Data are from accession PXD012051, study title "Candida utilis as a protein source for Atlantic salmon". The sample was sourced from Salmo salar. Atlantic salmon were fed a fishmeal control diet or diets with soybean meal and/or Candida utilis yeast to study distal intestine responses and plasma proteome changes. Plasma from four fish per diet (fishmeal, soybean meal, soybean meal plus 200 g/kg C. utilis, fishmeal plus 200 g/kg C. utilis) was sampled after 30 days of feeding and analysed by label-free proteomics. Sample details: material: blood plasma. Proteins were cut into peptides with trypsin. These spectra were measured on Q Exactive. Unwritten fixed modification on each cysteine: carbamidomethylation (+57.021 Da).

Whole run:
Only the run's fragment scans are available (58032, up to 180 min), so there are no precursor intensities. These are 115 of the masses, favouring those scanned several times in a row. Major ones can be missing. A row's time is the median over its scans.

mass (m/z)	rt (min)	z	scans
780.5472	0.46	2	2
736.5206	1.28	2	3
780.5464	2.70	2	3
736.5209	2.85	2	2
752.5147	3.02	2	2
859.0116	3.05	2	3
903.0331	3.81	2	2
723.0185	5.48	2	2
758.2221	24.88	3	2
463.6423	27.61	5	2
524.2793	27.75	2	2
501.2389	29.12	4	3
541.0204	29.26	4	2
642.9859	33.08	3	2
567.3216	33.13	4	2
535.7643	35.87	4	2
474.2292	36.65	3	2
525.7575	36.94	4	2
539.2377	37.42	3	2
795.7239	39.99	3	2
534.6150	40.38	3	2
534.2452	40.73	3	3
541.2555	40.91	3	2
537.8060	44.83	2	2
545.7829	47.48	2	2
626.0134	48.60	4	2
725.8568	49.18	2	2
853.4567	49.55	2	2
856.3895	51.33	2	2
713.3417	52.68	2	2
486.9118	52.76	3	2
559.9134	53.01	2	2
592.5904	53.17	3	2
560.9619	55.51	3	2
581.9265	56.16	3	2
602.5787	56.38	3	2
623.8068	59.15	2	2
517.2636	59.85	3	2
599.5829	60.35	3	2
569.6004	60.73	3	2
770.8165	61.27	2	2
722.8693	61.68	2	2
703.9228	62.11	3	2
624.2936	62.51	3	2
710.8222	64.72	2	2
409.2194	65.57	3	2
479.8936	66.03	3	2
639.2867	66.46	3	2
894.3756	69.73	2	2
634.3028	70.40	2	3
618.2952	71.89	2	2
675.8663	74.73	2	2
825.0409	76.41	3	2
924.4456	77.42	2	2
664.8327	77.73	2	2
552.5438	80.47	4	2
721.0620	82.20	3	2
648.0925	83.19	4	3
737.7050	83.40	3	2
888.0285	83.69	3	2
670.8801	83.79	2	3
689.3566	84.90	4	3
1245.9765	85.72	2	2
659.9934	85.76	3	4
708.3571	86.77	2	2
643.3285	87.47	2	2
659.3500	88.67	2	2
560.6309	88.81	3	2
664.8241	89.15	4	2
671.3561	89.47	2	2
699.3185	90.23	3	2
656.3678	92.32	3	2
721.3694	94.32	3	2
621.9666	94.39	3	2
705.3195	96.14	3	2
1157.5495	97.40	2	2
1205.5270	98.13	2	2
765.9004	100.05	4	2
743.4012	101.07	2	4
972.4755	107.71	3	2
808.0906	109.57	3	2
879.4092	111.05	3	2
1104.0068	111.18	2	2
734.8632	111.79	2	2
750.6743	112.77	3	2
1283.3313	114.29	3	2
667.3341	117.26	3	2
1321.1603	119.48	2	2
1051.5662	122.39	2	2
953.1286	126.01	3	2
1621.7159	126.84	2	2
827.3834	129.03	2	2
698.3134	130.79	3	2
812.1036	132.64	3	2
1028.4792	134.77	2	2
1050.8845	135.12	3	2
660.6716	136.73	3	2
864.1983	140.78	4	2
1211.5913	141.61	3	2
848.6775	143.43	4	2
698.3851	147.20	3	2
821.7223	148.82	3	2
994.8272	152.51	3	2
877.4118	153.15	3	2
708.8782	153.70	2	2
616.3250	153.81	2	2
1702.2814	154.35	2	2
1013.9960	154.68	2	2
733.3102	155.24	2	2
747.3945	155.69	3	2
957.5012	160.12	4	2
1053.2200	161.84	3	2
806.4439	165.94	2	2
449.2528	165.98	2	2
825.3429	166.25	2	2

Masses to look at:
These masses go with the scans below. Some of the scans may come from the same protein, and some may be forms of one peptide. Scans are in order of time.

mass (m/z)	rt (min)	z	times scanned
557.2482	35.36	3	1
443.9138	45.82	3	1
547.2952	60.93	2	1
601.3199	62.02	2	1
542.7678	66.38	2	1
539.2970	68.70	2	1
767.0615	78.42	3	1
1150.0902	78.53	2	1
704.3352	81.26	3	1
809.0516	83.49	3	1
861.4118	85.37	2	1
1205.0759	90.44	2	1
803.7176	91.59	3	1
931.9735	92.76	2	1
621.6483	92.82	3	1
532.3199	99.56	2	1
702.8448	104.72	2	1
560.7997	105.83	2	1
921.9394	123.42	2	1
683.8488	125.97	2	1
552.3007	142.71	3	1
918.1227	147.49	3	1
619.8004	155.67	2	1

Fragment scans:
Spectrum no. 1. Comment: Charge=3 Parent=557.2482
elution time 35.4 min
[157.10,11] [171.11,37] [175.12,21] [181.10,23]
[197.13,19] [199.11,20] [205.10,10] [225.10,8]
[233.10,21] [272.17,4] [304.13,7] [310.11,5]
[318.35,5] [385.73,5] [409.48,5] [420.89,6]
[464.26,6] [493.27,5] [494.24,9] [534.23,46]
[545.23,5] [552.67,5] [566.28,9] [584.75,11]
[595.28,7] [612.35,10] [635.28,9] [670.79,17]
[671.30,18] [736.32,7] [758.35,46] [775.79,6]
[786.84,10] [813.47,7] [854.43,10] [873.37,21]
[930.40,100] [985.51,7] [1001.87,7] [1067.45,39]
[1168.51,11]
Putative peptide: PTMATTHGDYTTMSR
Confidence: 99%
Source protein: Apolipoprotein B-100 (LOC106571178, A0A1S3M854)
What each peak is: 171.11 is a2 | 175.12 is y1 | 181.10 is b2-H2O | 199.11 is b2 | 205.10 is int. TM-CO | 233.10 is int. TM | 304.13 is int. TMA | 310.11 is int. HGD | 494.24 is y4 | 534.23 is y9++ | 584.75 is y10++ | 595.28 is y5 | 635.28 is y11++ | 670.79 is y12++ | 671.30 is y12++ isotope | 736.32 is y13++ | 758.35 is y6 | 786.84 is y14++ | 873.37 is y7 | 930.40 is y8 | 1067.45 is y9 | 1168.51 is y10

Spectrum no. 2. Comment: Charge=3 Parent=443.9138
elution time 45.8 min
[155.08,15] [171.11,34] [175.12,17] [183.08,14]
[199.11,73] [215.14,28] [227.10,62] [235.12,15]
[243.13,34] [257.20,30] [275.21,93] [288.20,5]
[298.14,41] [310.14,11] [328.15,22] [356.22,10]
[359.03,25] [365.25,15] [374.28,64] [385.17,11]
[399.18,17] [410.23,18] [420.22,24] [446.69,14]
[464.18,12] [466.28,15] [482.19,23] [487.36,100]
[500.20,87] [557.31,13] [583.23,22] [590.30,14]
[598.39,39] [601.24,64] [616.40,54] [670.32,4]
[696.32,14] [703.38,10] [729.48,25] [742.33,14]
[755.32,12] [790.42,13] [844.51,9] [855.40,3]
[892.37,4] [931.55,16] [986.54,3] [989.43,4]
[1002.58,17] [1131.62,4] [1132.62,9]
Putative peptide: TPEASDLELVKK
Confidence: 99%
Source protein: Apolipoprotein B-100 (LOC106571178, A0A1S3M854)
What each peak is: 171.11 is a2 | 199.11 is b2 | 215.14 is int. LE-CO | 227.10 is int. PE | 243.13 is int. LE | 257.20 is y2-H2O | 275.21 is y2 | 298.14 is int. PEA | 310.14 is b3-H2O | 328.15 is b3 | 356.22 is int. LEL | 365.25 is y6++ | 374.28 is y3 | 385.17 is int. PEAS | 399.18 is b4 | 410.23 is y11+++ | 466.28 is y8++ | 487.36 is y4 | 500.20 is int. PEASD | 557.31 is y10-H2O++ | 583.23 is b6-H2O | 598.39 is y5-H2O | 601.24 is b6 | 616.40 is y5 | 696.32 is b7-H2O | 729.48 is y6 | 844.51 is y7 | 931.55 is y8 | 1002.58 is y9 | 1131.62 is y10

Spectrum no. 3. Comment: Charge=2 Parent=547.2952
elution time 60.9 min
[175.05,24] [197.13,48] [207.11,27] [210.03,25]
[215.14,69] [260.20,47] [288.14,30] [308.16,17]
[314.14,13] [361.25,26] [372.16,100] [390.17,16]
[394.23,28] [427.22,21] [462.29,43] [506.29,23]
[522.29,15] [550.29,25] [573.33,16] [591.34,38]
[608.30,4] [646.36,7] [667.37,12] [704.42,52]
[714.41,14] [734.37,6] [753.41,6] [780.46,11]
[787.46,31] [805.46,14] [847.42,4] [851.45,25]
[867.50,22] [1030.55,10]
Putative peptide: EIM[Oxidation]LETTLK
Confidence: 99%
Source protein: Apolipoprotein B-100 (LOC106571178, A0A1S3M854)
What each peak is: 215.14 is a2 | 260.20 is y2 | 361.25 is y3 | 372.16 is b3-H2O | 390.17 is b3 | 462.29 is y4 | 573.33 is y5-H2O | 591.34 is y5 | 704.42 is y6 | 787.46 is y7-CH4SO | 851.45 is y7

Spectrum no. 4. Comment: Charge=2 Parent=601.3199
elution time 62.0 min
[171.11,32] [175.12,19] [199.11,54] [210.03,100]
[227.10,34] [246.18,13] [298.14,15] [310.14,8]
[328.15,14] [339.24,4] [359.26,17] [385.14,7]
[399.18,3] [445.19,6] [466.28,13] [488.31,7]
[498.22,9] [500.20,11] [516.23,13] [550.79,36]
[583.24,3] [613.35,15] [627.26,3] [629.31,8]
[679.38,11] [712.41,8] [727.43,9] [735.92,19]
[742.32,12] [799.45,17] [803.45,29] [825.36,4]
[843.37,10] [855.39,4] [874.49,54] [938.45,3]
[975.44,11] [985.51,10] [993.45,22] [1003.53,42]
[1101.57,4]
Against scan 2, the neutral mass is about 128.09 Da lighter. The peaks in common include that scan's b2, b3 and b4. Shifted by that mass: scan 2's y3 to 246.18 (y2 here), y4 to 359.26 (y3 here), y5 to 488.31 (y4 here), y8 to 803.45 (y7 here), y9 to 874.49 (y8 here).
Putative peptide: TPEASDLELVK
Confidence: 99%
Source protein: Apolipoprotein B-100 (LOC106571178, A0A1S3M854)
What each peak is: 171.11 is a2 | 199.11 is b2 | 227.10 is int. PE | 246.18 is y2 | 298.14 is int. PEA | 310.14 is b3-H2O | 328.15 is b3 | 359.26 is y3 | 399.18 is b4 | 445.19 is int. SDLE | 488.31 is y4 | 500.20 is int. PEASD | 550.79 is y10++ | 583.24 is b6-H2O | 803.45 is y7 | 825.36 is b8-H2O | 843.37 is b8 | 874.49 is y8 | 938.45 is b9-H2O | 985.51 is y9-H2O | 1003.53 is y9

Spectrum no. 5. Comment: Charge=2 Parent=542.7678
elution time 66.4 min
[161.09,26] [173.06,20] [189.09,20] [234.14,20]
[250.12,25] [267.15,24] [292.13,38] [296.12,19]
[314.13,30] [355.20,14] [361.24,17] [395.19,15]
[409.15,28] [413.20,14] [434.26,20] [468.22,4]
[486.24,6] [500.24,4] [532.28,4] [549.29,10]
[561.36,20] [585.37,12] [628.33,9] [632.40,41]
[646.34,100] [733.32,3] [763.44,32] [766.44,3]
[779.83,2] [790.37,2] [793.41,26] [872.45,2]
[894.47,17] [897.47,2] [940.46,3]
Putative peptide: SGFFPDTVSK
Confidence: 99%
Source protein: Apolipoprotein B-100 (LOC106571178, A0A1S3M854)
What each peak is: 234.14 is y2 | 292.13 is b3 | 296.12 is int. PDT-H2O | 314.13 is int. PDT | 413.20 is int. PDTV | 434.26 is y4 | 549.29 is y5 | 628.33 is y6-H2O | 646.34 is y6 | 793.41 is y7
Looks chimeric with: STMMASLTIK (2+, m/z 541.78): 189.09 is b2 | 361.24 is y3 | 561.36 is y5 | 632.40 is y6 | 763.44 is y7 | 894.47 is y8

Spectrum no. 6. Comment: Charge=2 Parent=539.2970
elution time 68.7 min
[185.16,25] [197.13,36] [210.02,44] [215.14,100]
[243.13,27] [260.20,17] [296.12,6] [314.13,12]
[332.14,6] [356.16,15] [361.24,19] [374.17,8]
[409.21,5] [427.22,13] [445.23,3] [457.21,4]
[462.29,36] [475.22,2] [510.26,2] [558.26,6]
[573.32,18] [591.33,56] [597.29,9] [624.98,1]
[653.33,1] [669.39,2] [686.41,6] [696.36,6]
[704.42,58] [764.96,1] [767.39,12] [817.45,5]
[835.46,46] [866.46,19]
Compared with scan 3, this peptide measures about 16.00 Da lighter. The peaks in common include that scan's y2, y3, y4, y5 and y6. Moved by the same mass: that scan's b3 to 374.17, y7 to 835.46.
Putative peptide: EIMLETTLK
Confidence: 99%
Source protein: Apolipoprotein B-100 (LOC106571178, A0A1S3M854)
What each peak is: 215.14 is a2 | 243.13 is b2 | 260.20 is y2 | 314.13 is int. ETT-H2O | 332.14 is int. ETT | 356.16 is b3-H2O | 361.24 is y3 | 374.17 is b3 | 445.23 is int. LETT | 462.29 is y4 | 475.22 is int. MLET | 573.32 is y5-H2O | 591.33 is y5 | 686.41 is y6-H2O | 704.42 is y6 | 817.45 is y7-H2O | 835.46 is y7
Looks chimeric with: VIVAVSFSEK (2+, m/z 539.81): 510.26 is y4 | 597.29 is y5 | 696.36 is y6 | 767.39 is y7 | 866.46 is y8

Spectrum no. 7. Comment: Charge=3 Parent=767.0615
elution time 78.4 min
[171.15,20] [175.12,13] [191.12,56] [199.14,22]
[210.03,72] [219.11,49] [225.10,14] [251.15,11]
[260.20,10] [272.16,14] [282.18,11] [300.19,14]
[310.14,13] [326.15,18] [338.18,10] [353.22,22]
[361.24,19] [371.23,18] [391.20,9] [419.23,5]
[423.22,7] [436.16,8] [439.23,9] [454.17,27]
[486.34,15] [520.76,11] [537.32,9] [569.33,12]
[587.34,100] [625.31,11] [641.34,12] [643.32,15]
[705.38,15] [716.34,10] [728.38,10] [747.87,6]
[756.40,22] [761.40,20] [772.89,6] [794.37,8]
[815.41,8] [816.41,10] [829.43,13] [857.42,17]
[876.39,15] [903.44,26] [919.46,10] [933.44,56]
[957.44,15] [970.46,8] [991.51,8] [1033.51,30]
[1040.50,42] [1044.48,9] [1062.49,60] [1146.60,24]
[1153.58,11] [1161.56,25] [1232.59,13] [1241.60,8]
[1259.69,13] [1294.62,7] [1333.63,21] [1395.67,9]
Putative peptide: AFVTSHIYNIIHSNDPETIK
Confidence: 99%
Source protein: Apolipoprotein B-100 (LOC106571178, A0A1S3M854)
What each peak is: 191.12 is a2 | 219.11 is b2 | 225.10 is int. SH | 251.15 is int. HI | 260.20 is y2 | 326.15 is int. TSH | 338.18 is int. SHI | 361.24 is y3 | 391.20 is int. IYN | 419.23 is b4 | 439.23 is int. TSHI | 454.17 is int. HSND | 520.76 is y9++ | 569.33 is y5-H2O | 587.34 is y5 | 625.31 is b6-H2O | 643.32 is b6 | 756.40 is b7 | 761.40 is parent-NH3+++ | 816.41 is y7 | 903.44 is y8 | 919.46 is b8 | 991.51 is y17++ | 1033.51 is b9 | 1040.50 is y9 | 1146.60 is b10 | 1153.58 is y10 | 1259.69 is b11
Looks chimeric with: VVTAVEGDCDVVLR (2+, m/z 766.39): 175.12 is y1 | 199.14 is b2 | 300.19 is b3 | 371.23 is b4 | 486.34 is y4 | 933.44 is y8 | 1062.49 is y9 | 1161.56 is y10

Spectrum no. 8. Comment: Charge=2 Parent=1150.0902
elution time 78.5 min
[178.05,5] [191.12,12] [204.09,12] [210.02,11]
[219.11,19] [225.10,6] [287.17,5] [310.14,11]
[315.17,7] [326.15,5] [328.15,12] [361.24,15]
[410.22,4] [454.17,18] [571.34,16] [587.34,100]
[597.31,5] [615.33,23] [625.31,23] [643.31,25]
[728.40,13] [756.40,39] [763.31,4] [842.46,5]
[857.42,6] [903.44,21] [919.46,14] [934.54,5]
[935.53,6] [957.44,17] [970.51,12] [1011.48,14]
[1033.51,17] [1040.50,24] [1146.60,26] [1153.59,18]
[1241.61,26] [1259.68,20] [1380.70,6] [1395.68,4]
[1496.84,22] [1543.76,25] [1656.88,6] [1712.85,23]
Same neutral mass as scan 7, in a different charge state and at about the same time. Recurring here: that scan's b9, b10, b11, y3, y5, y8, y9 and y10.
Putative peptide: AFVTSHIYNIIHSNDPETIK
Confidence: 99%
Source protein: Apolipoprotein B-100 (LOC106571178, A0A1S3M854)
What each peak is: 191.12 is a2 | 219.11 is b2 | 225.10 is int. SH | 310.14 is int. PET-H2O | 326.15 is int. TSH | 328.15 is int. PET | 361.24 is y3 | 454.17 is int. HSND | 587.34 is y5 | 615.33 is a6 | 625.31 is b6-H2O | 643.31 is b6 | 756.40 is b7 | 903.44 is y8 | 919.46 is b8 | 1011.48 is b18-H2O++ | 1033.51 is b9 | 1040.50 is y9 | 1146.60 is b10 | 1153.59 is y10 | 1259.68 is b11 | 1380.70 is y12 | 1543.76 is y13 | 1656.88 is y14 | 1712.85 is b15

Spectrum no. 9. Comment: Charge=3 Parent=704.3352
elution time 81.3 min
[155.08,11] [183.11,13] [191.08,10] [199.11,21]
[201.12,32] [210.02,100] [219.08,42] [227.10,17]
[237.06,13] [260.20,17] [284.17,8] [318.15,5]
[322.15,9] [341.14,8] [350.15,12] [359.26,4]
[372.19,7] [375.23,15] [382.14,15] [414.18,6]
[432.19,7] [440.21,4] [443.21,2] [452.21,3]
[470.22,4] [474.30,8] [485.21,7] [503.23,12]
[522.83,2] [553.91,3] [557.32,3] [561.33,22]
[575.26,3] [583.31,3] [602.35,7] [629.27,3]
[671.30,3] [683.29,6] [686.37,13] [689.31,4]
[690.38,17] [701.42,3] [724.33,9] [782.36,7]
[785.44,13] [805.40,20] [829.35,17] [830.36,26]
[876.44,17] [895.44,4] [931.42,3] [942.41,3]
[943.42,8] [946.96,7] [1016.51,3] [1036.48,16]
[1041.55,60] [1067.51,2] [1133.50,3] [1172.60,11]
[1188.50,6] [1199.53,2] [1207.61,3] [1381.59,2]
Putative peptide: AM[Oxidation]YWAGDKMPDQVNEVLK
Confidence: 90%
Source protein: Apolipoprotein B-100 (LOC106571178, A0A1S3M854)
What each peak is: 155.08 is b2-CH4SO | 219.08 is b2 | 260.20 is y2 | 318.15 is b3-CH4SO | 341.14 is int. PDQ | 359.26 is y3 | 372.19 is int. AGDK | 382.14 is b3 | 432.19 is int. GDKM | 440.21 is int. PDQV | 575.26 is b5-CH4SO | 602.35 is y5 | 683.29 is int. PDQVNE | 701.42 is y6 | 946.96 is y16++ | 1041.55 is y9 | 1172.60 is y10

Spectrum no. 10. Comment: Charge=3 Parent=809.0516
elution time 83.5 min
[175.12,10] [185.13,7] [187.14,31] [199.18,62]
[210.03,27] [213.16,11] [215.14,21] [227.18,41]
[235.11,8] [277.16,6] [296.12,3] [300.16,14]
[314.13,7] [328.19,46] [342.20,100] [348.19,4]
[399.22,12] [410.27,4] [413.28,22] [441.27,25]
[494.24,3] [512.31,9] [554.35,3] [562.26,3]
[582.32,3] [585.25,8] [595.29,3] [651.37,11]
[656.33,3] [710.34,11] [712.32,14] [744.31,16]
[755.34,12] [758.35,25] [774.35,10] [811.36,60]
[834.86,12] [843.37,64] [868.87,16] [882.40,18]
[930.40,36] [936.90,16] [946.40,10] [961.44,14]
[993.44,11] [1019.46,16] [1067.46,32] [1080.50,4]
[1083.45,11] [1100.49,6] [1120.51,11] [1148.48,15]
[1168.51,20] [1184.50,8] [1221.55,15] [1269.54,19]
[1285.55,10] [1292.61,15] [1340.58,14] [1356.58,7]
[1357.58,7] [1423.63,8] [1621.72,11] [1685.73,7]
Compared with scan 1, the neutral mass is about 755.41 Da heavier. The peaks in common include scan 1's y1, y4, y5, y6, y8, y9 and y10.
Putative peptide: ILDVLADPTM[Oxidation]ATTHGDYTTMSR
Confidence: 99%
Source protein: Apolipoprotein B-100 (LOC106571178, A0A1S3M854)
What each peak is: 175.12 is y1 | 185.13 is int. LA | 199.18 is a2 | 213.16 is int. VL | 227.18 is b2 | 296.12 is int. DPT-H2O | 300.16 is int. LAD | 314.13 is int. DPT | 328.19 is int. LDV | 342.20 is b3 | 399.22 is int. DVLA | 413.28 is a4 | 441.27 is b4 | 494.24 is y4 | 554.35 is b5 | 595.29 is y5 | 712.32 is y13-CH4SO++ | 744.31 is y13++ | 758.35 is y6 | 811.36 is y15-CH4SO++ | 834.86 is y15-NH3++ | 843.37 is y15++ | 930.40 is y8 | 1067.46 is y9 | 1168.51 is y10 | 1269.54 is y11 | 1423.63 is y13-CH4SO | 1621.72 is y15-CH4SO | 1685.73 is y15

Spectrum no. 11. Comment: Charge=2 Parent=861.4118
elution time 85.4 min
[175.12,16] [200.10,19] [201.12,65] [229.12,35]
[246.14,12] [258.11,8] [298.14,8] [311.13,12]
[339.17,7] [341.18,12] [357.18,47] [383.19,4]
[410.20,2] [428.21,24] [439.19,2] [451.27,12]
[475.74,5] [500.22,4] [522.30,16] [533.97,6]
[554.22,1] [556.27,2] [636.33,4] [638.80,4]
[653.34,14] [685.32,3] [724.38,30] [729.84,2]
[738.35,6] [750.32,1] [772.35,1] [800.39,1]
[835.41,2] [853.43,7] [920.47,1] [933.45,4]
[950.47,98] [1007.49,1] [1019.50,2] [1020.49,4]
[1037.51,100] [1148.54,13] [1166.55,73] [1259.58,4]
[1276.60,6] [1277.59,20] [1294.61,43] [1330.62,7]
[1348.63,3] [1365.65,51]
Putative peptide: DLQAQESPEAMAYLR
Confidence: 99%
Source protein: Apolipoprotein B-100 (LOC106571178, A0A1S3M854)
What each peak is: 175.12 is y1 | 200.10 is int. QA | 201.12 is a2 | 229.12 is b2 | 258.11 is int. QE | 298.14 is int. PEA | 339.17 is b3-H2O | 357.18 is b3 | 410.20 is b4-H2O | 428.21 is b4 | 451.27 is y3 | 475.74 is y8++ | 500.22 is int. PEAMA | 522.30 is y4 | 556.27 is b5 | 638.80 is y11-H2O++ | 653.34 is y5 | 685.32 is b6 | 724.38 is y6 | 738.35 is y13-H2O++ | 835.41 is y7-H2O | 853.43 is y7 | 933.45 is y8-NH3 | 950.47 is y8 | 1019.50 is y9-H2O | 1037.51 is y9 | 1148.54 is y10-H2O | 1166.55 is y10 | 1276.60 is y11-H2O | 1277.59 is y11-NH3 | 1294.61 is y11 | 1365.65 is y12

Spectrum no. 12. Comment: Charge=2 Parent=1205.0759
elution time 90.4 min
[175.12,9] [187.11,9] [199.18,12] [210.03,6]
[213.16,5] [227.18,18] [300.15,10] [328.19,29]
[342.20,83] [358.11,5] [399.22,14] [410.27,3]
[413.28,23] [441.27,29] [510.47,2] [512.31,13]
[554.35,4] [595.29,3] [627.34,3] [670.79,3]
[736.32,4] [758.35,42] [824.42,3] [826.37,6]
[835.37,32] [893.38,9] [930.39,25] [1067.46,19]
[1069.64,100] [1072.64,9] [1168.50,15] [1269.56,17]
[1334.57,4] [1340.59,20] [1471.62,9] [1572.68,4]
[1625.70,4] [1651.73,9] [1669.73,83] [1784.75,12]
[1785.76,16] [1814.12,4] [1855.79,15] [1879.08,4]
Relative to scan 10, this peptide measures about 16.00 Da lighter. Recurring here: scan 10's b5, y1, y5, y6, y8, y9, y10 and y11. Moved by the same mass, divided by the ion's charge: scan 10's y13++ to 736.32, y15 to 1669.73, y15++ to 835.37.
Putative peptide: ILDVLADPTMATTHGDYTTMSR
Confidence: 99%
Source protein: Apolipoprotein B-100 (LOC106571178, A0A1S3M854)
What each peak is: 175.12 is y1 | 199.18 is a2 | 213.16 is int. VL | 227.18 is b2 | 300.15 is int. LAD | 328.19 is int. LDV | 342.20 is b3 | 399.22 is int. DVLA | 441.27 is b4 | 554.35 is b5 | 595.29 is y5 | 670.79 is y12++ | 736.32 is y13++ | 758.35 is y6 | 826.37 is y15-H2O++ | 835.37 is y15++ | 930.39 is y8 | 1067.46 is y9 | 1168.50 is y10 | 1269.56 is y11 | 1340.59 is y12 | 1471.62 is y13 | 1572.68 is y14 | 1651.73 is y15-H2O | 1669.73 is y15 | 1784.75 is y16 | 1785.76 is y16 isotope | 1855.79 is y17

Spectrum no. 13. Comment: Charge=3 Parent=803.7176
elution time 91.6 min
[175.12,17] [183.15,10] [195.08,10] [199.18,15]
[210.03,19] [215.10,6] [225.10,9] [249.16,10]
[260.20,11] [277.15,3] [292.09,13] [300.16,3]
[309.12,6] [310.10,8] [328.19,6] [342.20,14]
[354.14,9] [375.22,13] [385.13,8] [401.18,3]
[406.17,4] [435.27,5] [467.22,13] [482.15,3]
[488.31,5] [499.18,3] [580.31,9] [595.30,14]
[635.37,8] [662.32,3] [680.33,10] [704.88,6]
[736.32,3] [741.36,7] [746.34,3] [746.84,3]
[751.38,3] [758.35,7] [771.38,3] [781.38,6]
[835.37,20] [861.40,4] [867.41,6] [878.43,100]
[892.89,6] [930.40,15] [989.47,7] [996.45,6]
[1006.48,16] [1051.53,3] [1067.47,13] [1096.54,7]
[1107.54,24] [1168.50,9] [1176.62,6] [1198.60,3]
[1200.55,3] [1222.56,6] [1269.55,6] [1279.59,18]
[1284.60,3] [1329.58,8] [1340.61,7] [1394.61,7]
Same neutral mass as scan 12, at another charge. Shared peaks include scan 12's y6, y8, y9, y10, y11, y12, y13++ and y15++.
Putative peptide: ILDVLADPTMATTHGDYTTMSR
Confidence: 99%
Source protein: Apolipoprotein B-100 (LOC106571178, A0A1S3M854)
What each peak is: 175.12 is y1 | 199.18 is a2 | 300.16 is int. LAD | 328.19 is int. LDV | 342.20 is b3 | 401.18 is int. PTMA | 736.32 is y13++ | 758.35 is y6 | 835.37 is y15++ | 892.89 is y16++ | 930.40 is y8 | 1067.47 is y9 | 1168.50 is y10 | 1269.55 is y11 | 1340.61 is y12

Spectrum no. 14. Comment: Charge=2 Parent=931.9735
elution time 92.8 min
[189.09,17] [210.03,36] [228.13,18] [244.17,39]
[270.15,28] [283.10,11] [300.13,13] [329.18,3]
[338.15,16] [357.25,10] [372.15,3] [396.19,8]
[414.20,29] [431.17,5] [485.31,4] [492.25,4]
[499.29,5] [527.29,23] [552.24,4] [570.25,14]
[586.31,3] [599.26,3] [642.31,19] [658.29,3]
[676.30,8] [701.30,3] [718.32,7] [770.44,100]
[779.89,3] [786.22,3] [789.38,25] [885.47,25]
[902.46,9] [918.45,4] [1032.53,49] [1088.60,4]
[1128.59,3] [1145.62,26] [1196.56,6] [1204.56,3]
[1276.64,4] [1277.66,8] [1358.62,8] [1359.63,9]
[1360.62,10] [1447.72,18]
Putative peptide: TSVQGNMIFDPTSQLPK
Confidence: 99%
Source protein: Apolipoprotein B-100 (LOC106571178, A0A1S3M854)
What each peak is: 189.09 is b2 | 228.13 is int. VQ | 244.17 is y2 | 270.15 is b3-H2O | 300.13 is int. QGN | 329.18 is int. SQL | 357.25 is y3 | 414.20 is int. PTSQ | 431.17 is int. QGNM | 485.31 is y4 | 570.25 is b6-NH3 | 701.30 is b7-NH3 | 718.32 is b7 | 770.44 is y7 | 779.89 is y14-NH3++ | 885.47 is y8 | 1032.53 is y9 | 1128.59 is y10-NH3 | 1145.62 is y10 | 1360.62 is b13-H2O | 1447.72 is y13

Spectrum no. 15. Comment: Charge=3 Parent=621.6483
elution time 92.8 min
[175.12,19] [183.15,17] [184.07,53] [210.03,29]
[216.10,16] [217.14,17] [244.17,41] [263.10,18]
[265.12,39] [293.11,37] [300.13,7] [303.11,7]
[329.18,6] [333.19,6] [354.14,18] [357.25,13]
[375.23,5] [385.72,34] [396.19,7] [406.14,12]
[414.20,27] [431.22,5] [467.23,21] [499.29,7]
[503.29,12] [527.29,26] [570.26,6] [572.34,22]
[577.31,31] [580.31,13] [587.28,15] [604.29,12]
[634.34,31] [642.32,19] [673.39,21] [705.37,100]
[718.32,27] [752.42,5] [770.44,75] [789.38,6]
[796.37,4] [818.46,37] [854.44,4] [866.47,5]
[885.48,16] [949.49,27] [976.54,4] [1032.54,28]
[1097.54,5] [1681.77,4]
The same neutral mass as scan 14, at another charge and at about the same time. Shared peaks include scan 14's b7, y2, y3, y7, y8 and y9.
Putative peptide: TSVQGNMIFDPTSQLPK
Confidence: 99%
Source protein: Apolipoprotein B-100 (LOC106571178, A0A1S3M854)
What each peak is: 244.17 is y2 | 300.13 is int. QGN | 303.11 is int. GNM | 329.18 is int. SQL | 357.25 is y3 | 385.72 is y7++ | 414.20 is int. PTSQ | 570.26 is b6-NH3 | 572.34 is y5 | 587.28 is b6 | 673.39 is y6 | 718.32 is b7 | 752.42 is y7-H2O | 770.44 is y7 | 885.48 is y8 | 1032.54 is y9

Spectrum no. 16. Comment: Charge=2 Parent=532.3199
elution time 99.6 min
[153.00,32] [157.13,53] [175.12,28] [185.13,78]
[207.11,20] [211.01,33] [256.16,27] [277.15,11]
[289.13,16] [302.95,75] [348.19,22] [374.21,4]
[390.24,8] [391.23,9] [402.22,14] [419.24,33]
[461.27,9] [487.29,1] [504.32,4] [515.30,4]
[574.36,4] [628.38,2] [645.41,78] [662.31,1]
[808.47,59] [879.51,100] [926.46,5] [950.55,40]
Putative peptide: LAAYLILMR
Confidence: 99%
Source protein: Apolipoprotein B-100 (LOC106571178, A0A1S3M854)
What each peak is: 157.13 is a2 | 175.12 is y1 | 185.13 is b2 | 256.16 is b3 | 277.15 is int. YL | 289.13 is y2-NH3 | 348.19 is int. AYL | 390.24 is int. YLI | 402.22 is y3-NH3 | 419.24 is y3 | 461.27 is int. AYLI | 515.30 is y4-NH3 | 628.38 is y5-NH3 | 808.47 is y6 | 879.51 is y7 | 950.55 is y8

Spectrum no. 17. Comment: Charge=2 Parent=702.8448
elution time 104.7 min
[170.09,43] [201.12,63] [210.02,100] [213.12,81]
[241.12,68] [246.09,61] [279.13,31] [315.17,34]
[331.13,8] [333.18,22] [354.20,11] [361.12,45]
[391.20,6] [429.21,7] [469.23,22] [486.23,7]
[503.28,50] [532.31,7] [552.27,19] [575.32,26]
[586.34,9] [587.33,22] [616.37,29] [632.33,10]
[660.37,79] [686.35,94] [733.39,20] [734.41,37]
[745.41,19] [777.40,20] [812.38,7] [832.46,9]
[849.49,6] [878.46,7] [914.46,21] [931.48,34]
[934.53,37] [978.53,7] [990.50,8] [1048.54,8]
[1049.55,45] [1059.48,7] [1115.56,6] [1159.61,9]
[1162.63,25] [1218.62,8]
Putative peptide: NMDIWEIGIEGK
Confidence: 99%
Source protein: Apolipoprotein B-100 (LOC106571178, A0A1S3M854)
What each peak is: 246.09 is b2 | 315.17 is y3-H2O | 333.18 is y3 | 361.12 is b3 | 429.21 is int. IWE | 503.28 is y5 | 616.37 is y6 | 745.41 is y7 | 914.46 is y8-NH3 | 931.48 is y8 | 1159.61 is y10

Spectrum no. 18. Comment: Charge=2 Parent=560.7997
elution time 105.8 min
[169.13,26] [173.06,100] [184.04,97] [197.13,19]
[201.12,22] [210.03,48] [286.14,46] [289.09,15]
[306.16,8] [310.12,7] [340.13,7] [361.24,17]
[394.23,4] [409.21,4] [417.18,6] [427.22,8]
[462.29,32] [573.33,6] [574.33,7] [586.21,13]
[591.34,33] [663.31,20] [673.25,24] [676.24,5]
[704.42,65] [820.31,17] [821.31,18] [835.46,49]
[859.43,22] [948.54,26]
Against scan 6, this peptide measures about 43.01 Da heavier. Shared peaks include scan 6's y3, y4, y5, y6 and y7. Moved by the same mass: scan 6's b2 to 286.14, b3 to 417.18.
Putative peptide: [Carbamyl]-EIMLETTLK
Confidence: 90%
Source protein: Apolipoprotein B-100 (LOC106571178, A0A1S3M854)
What each peak is: 173.06 is b1 | 286.14 is b2 | 361.24 is y3 | 417.18 is b3 | 462.29 is y4 | 591.34 is y5 | 704.42 is y6 | 835.46 is y7 | 948.54 is y8

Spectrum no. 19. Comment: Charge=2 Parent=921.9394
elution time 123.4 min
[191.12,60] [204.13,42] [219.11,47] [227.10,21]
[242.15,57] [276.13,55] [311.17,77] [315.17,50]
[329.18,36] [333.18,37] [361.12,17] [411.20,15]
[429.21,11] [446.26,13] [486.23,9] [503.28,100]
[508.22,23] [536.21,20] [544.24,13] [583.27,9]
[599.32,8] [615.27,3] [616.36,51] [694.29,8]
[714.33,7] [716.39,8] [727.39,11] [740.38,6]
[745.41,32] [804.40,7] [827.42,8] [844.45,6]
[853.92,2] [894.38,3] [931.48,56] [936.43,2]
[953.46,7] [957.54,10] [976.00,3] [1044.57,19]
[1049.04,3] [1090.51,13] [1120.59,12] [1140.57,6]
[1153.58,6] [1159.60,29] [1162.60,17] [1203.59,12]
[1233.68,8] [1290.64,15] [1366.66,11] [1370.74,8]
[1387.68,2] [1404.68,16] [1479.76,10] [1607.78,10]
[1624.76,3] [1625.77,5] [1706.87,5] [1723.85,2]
Relative to scan 17, the neutral mass is about 438.19 Da heavier. Recurring here: scan 17's y3, y5, y6, y7, y8 and y10.
Putative peptide: AFGYNMDIWEIGIEGK
Confidence: 99%
Source protein: Apolipoprotein B-100 (LOC106571178, A0A1S3M854)
What each peak is: 191.12 is a2 | 204.13 is y2 | 219.11 is b2 | 276.13 is b3 | 315.17 is y3-H2O | 333.18 is y3 | 361.12 is int. NMD | 411.20 is int. IWE-H2O | 429.21 is int. IWE | 446.26 is y4 | 486.23 is int. WEIG | 503.28 is y5 | 536.21 is b5-NH3 | 544.24 is int. DIWE | 616.36 is y6 | 727.39 is y7-H2O | 745.41 is y7 | 894.38 is b8-H2O | 931.48 is y8 | 1044.57 is y9 | 1159.60 is y10 | 1290.64 is y11 | 1404.68 is y12 | 1624.76 is y14 | 1625.77 is y14 isotope
Looks chimeric with: LQSIPEINEQLEHLYLQVNEINK (3+, m/z 922.16): 242.15 is b2 | 329.18 is b3 | 844.45 is y7 | 957.54 is y8 | 1120.59 is y9 | 1233.68 is y10 | 1370.74 is y11

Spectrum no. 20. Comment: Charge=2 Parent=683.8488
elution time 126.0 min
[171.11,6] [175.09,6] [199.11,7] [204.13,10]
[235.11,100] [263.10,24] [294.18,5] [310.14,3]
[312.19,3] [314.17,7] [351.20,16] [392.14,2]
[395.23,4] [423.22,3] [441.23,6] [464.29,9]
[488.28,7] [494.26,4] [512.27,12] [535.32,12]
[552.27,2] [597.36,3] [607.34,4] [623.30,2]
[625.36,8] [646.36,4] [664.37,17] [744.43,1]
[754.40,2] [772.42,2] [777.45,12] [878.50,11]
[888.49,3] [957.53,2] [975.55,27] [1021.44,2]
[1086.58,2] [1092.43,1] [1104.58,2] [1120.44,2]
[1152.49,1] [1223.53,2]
Putative peptide: DFEPTIEALFGK
Confidence: 99%
Source protein: Apolipoprotein B-100 (LOC106571178, A0A1S3M854)
What each peak is: 171.11 is int. PT-CO | 199.11 is int. PT | 204.13 is y2 | 235.11 is a2 | 263.10 is b2 | 294.18 is int. PTI-H2O | 312.19 is int. PTI | 314.17 is int. IEA | 351.20 is y3 | 392.14 is b3 | 441.23 is int. EPTI | 464.29 is y4 | 488.28 is y9++ | 512.27 is int. PTIEA | 535.32 is y5 | 625.36 is int. PTIEAL | 646.36 is y6-H2O | 664.37 is y6 | 777.45 is y7 | 878.50 is y8 | 957.53 is y9-H2O | 975.55 is y9 | 1086.58 is y10-H2O | 1104.58 is y10

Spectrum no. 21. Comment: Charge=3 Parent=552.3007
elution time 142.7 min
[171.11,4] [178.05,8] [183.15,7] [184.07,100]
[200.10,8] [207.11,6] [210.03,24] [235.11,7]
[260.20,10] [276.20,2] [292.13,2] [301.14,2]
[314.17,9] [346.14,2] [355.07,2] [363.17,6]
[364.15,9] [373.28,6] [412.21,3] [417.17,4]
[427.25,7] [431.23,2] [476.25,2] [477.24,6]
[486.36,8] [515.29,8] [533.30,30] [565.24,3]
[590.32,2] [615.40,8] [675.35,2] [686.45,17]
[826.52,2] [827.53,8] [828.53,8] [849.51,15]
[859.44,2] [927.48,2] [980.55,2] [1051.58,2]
Putative peptide: GIAQYAAMYAEILLK
Confidence: 99%
Source protein: Apolipoprotein B-100 (LOC106571178, A0A1S3M854)
What each peak is: 171.11 is b2 | 260.20 is y2 | 314.17 is int. AEI | 346.14 is int. YAE-H2O | 363.17 is int. AQY | 364.15 is int. YAE | 373.28 is y3 | 427.25 is int. AEIL | 476.25 is int. IAQY | 477.24 is int. YAEI | 486.36 is y4 | 615.40 is y5 | 675.35 is b7 | 686.45 is y6 | 849.51 is y7 | 980.55 is y8 | 1051.58 is y9

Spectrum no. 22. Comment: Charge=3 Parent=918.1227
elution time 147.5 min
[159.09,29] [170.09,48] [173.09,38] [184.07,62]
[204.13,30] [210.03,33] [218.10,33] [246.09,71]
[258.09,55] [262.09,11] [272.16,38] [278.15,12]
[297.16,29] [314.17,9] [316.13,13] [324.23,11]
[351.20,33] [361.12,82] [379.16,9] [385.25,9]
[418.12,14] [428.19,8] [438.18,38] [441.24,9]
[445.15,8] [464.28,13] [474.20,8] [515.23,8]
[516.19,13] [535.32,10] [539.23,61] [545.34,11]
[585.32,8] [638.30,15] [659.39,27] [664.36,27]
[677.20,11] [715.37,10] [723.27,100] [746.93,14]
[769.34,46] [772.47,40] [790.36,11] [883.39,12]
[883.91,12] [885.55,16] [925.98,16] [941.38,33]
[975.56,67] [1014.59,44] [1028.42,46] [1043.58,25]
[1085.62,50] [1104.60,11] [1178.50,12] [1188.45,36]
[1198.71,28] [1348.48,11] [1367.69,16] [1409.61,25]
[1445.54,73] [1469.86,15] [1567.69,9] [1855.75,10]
Against scan 20, the neutral mass is about 1385.66 Da heavier. Shared peaks include scan 20's y2, y3, y4, y5, y6, y9 and y10.
Putative peptide: NMDIWEIGIEGKDFEPTIEALFGK
Confidence: 90%
Source protein: Apolipoprotein B-100 (LOC106571178, A0A1S3M854)
What each peak is: 159.09 is imm(W) | 204.13 is y2 | 218.10 is a2 | 246.09 is b2 | 314.17 is int. IEA | 351.20 is y3 | 361.12 is b3 | 441.24 is int. EPTI | 464.28 is y4 | 474.20 is b4 | 535.32 is y5 | 664.36 is y6 | 925.98 is y17++ | 975.56 is y9 | 1104.60 is y10

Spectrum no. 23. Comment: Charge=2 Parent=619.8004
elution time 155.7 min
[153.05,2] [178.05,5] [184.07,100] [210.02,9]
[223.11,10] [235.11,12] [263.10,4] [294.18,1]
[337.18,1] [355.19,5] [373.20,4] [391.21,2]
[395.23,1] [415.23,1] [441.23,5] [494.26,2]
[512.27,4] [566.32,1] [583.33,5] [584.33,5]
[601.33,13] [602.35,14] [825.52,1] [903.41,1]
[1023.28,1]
Putative peptide: DFEPTIEALFG
Confidence: 65%
Source protein: Apolipoprotein B-100 (LOC106571178, A0A1S3M854), if the peptide is right
What each peak is: 223.11 is y2 | 235.11 is a2 | 263.10 is b2 | 903.41 is b8

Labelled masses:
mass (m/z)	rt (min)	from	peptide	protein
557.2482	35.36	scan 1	PTMATTHGDYTTMSR	Apolipoprotein B-100 (A0A1S3M854)
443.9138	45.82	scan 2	TPEASDLELVKK	Apolipoprotein B-100 (A0A1S3M854)
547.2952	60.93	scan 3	EIM[Oxidation]LETTLK	Apolipoprotein B-100 (A0A1S3M854)
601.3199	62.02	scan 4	TPEASDLELVK	Apolipoprotein B-100 (A0A1S3M854)
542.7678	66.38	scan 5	SGFFPDTVSK	Apolipoprotein B-100 (A0A1S3M854)
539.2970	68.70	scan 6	EIMLETTLK	Apolipoprotein B-100 (A0A1S3M854)
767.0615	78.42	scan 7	AFVTSHIYNIIHSNDPETIK	Apolipoprotein B-100 (A0A1S3M854)
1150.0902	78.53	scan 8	AFVTSHIYNIIHSNDPETIK	Apolipoprotein B-100 (A0A1S3M854)
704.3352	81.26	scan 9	AM[Oxidation]YWAGDKMPDQVNEVLK	Apolipoprotein B-100 (A0A1S3M854)
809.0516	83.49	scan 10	ILDVLADPTM[Oxidation]ATTHGDYTTMSR	Apolipoprotein B-100 (A0A1S3M854)
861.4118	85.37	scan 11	DLQAQESPEAMAYLR	Apolipoprotein B-100 (A0A1S3M854)
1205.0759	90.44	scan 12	ILDVLADPTMATTHGDYTTMSR	Apolipoprotein B-100 (A0A1S3M854)
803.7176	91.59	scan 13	ILDVLADPTMATTHGDYTTMSR	Apolipoprotein B-100 (A0A1S3M854)
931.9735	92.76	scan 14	TSVQGNMIFDPTSQLPK	Apolipoprotein B-100 (A0A1S3M854)
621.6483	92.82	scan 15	TSVQGNMIFDPTSQLPK	Apolipoprotein B-100 (A0A1S3M854)
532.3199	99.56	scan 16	LAAYLILMR	Apolipoprotein B-100 (A0A1S3M854)
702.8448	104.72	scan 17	NMDIWEIGIEGK	Apolipoprotein B-100 (A0A1S3M854)
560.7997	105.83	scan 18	[Carbamyl]-EIMLETTLK	Apolipoprotein B-100 (A0A1S3M854)
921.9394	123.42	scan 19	AFGYNMDIWEIGIEGK	Apolipoprotein B-100 (A0A1S3M854)
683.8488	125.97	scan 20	DFEPTIEALFGK	Apolipoprotein B-100 (A0A1S3M854)
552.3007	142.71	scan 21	GIAQYAAMYAEILLK	Apolipoprotein B-100 (A0A1S3M854)
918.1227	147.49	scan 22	NMDIWEIGIEGKDFEPTIEALFGK	Apolipoprotein B-100 (A0A1S3M854)
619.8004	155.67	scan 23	DFEPTIEALFG (uncertain)	Apolipoprotein B-100 (A0A1S3M854), if the peptide is right

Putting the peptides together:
- Scans 1, 2, 3, 4, 5, 6, 7, 8, 9, 10, 11, 12, 13, 14, 15, 16, 17, 18, 19, 20, 21 and 22: 16 peptides of Apolipoprotein B-100 (LOC106571178, A0A1S3M854). These scans cover residues 549-569, 591-610, 615-636, 649-730, 761-775 and 791-805 of its 3313 residues. Scan 23 may belong here too.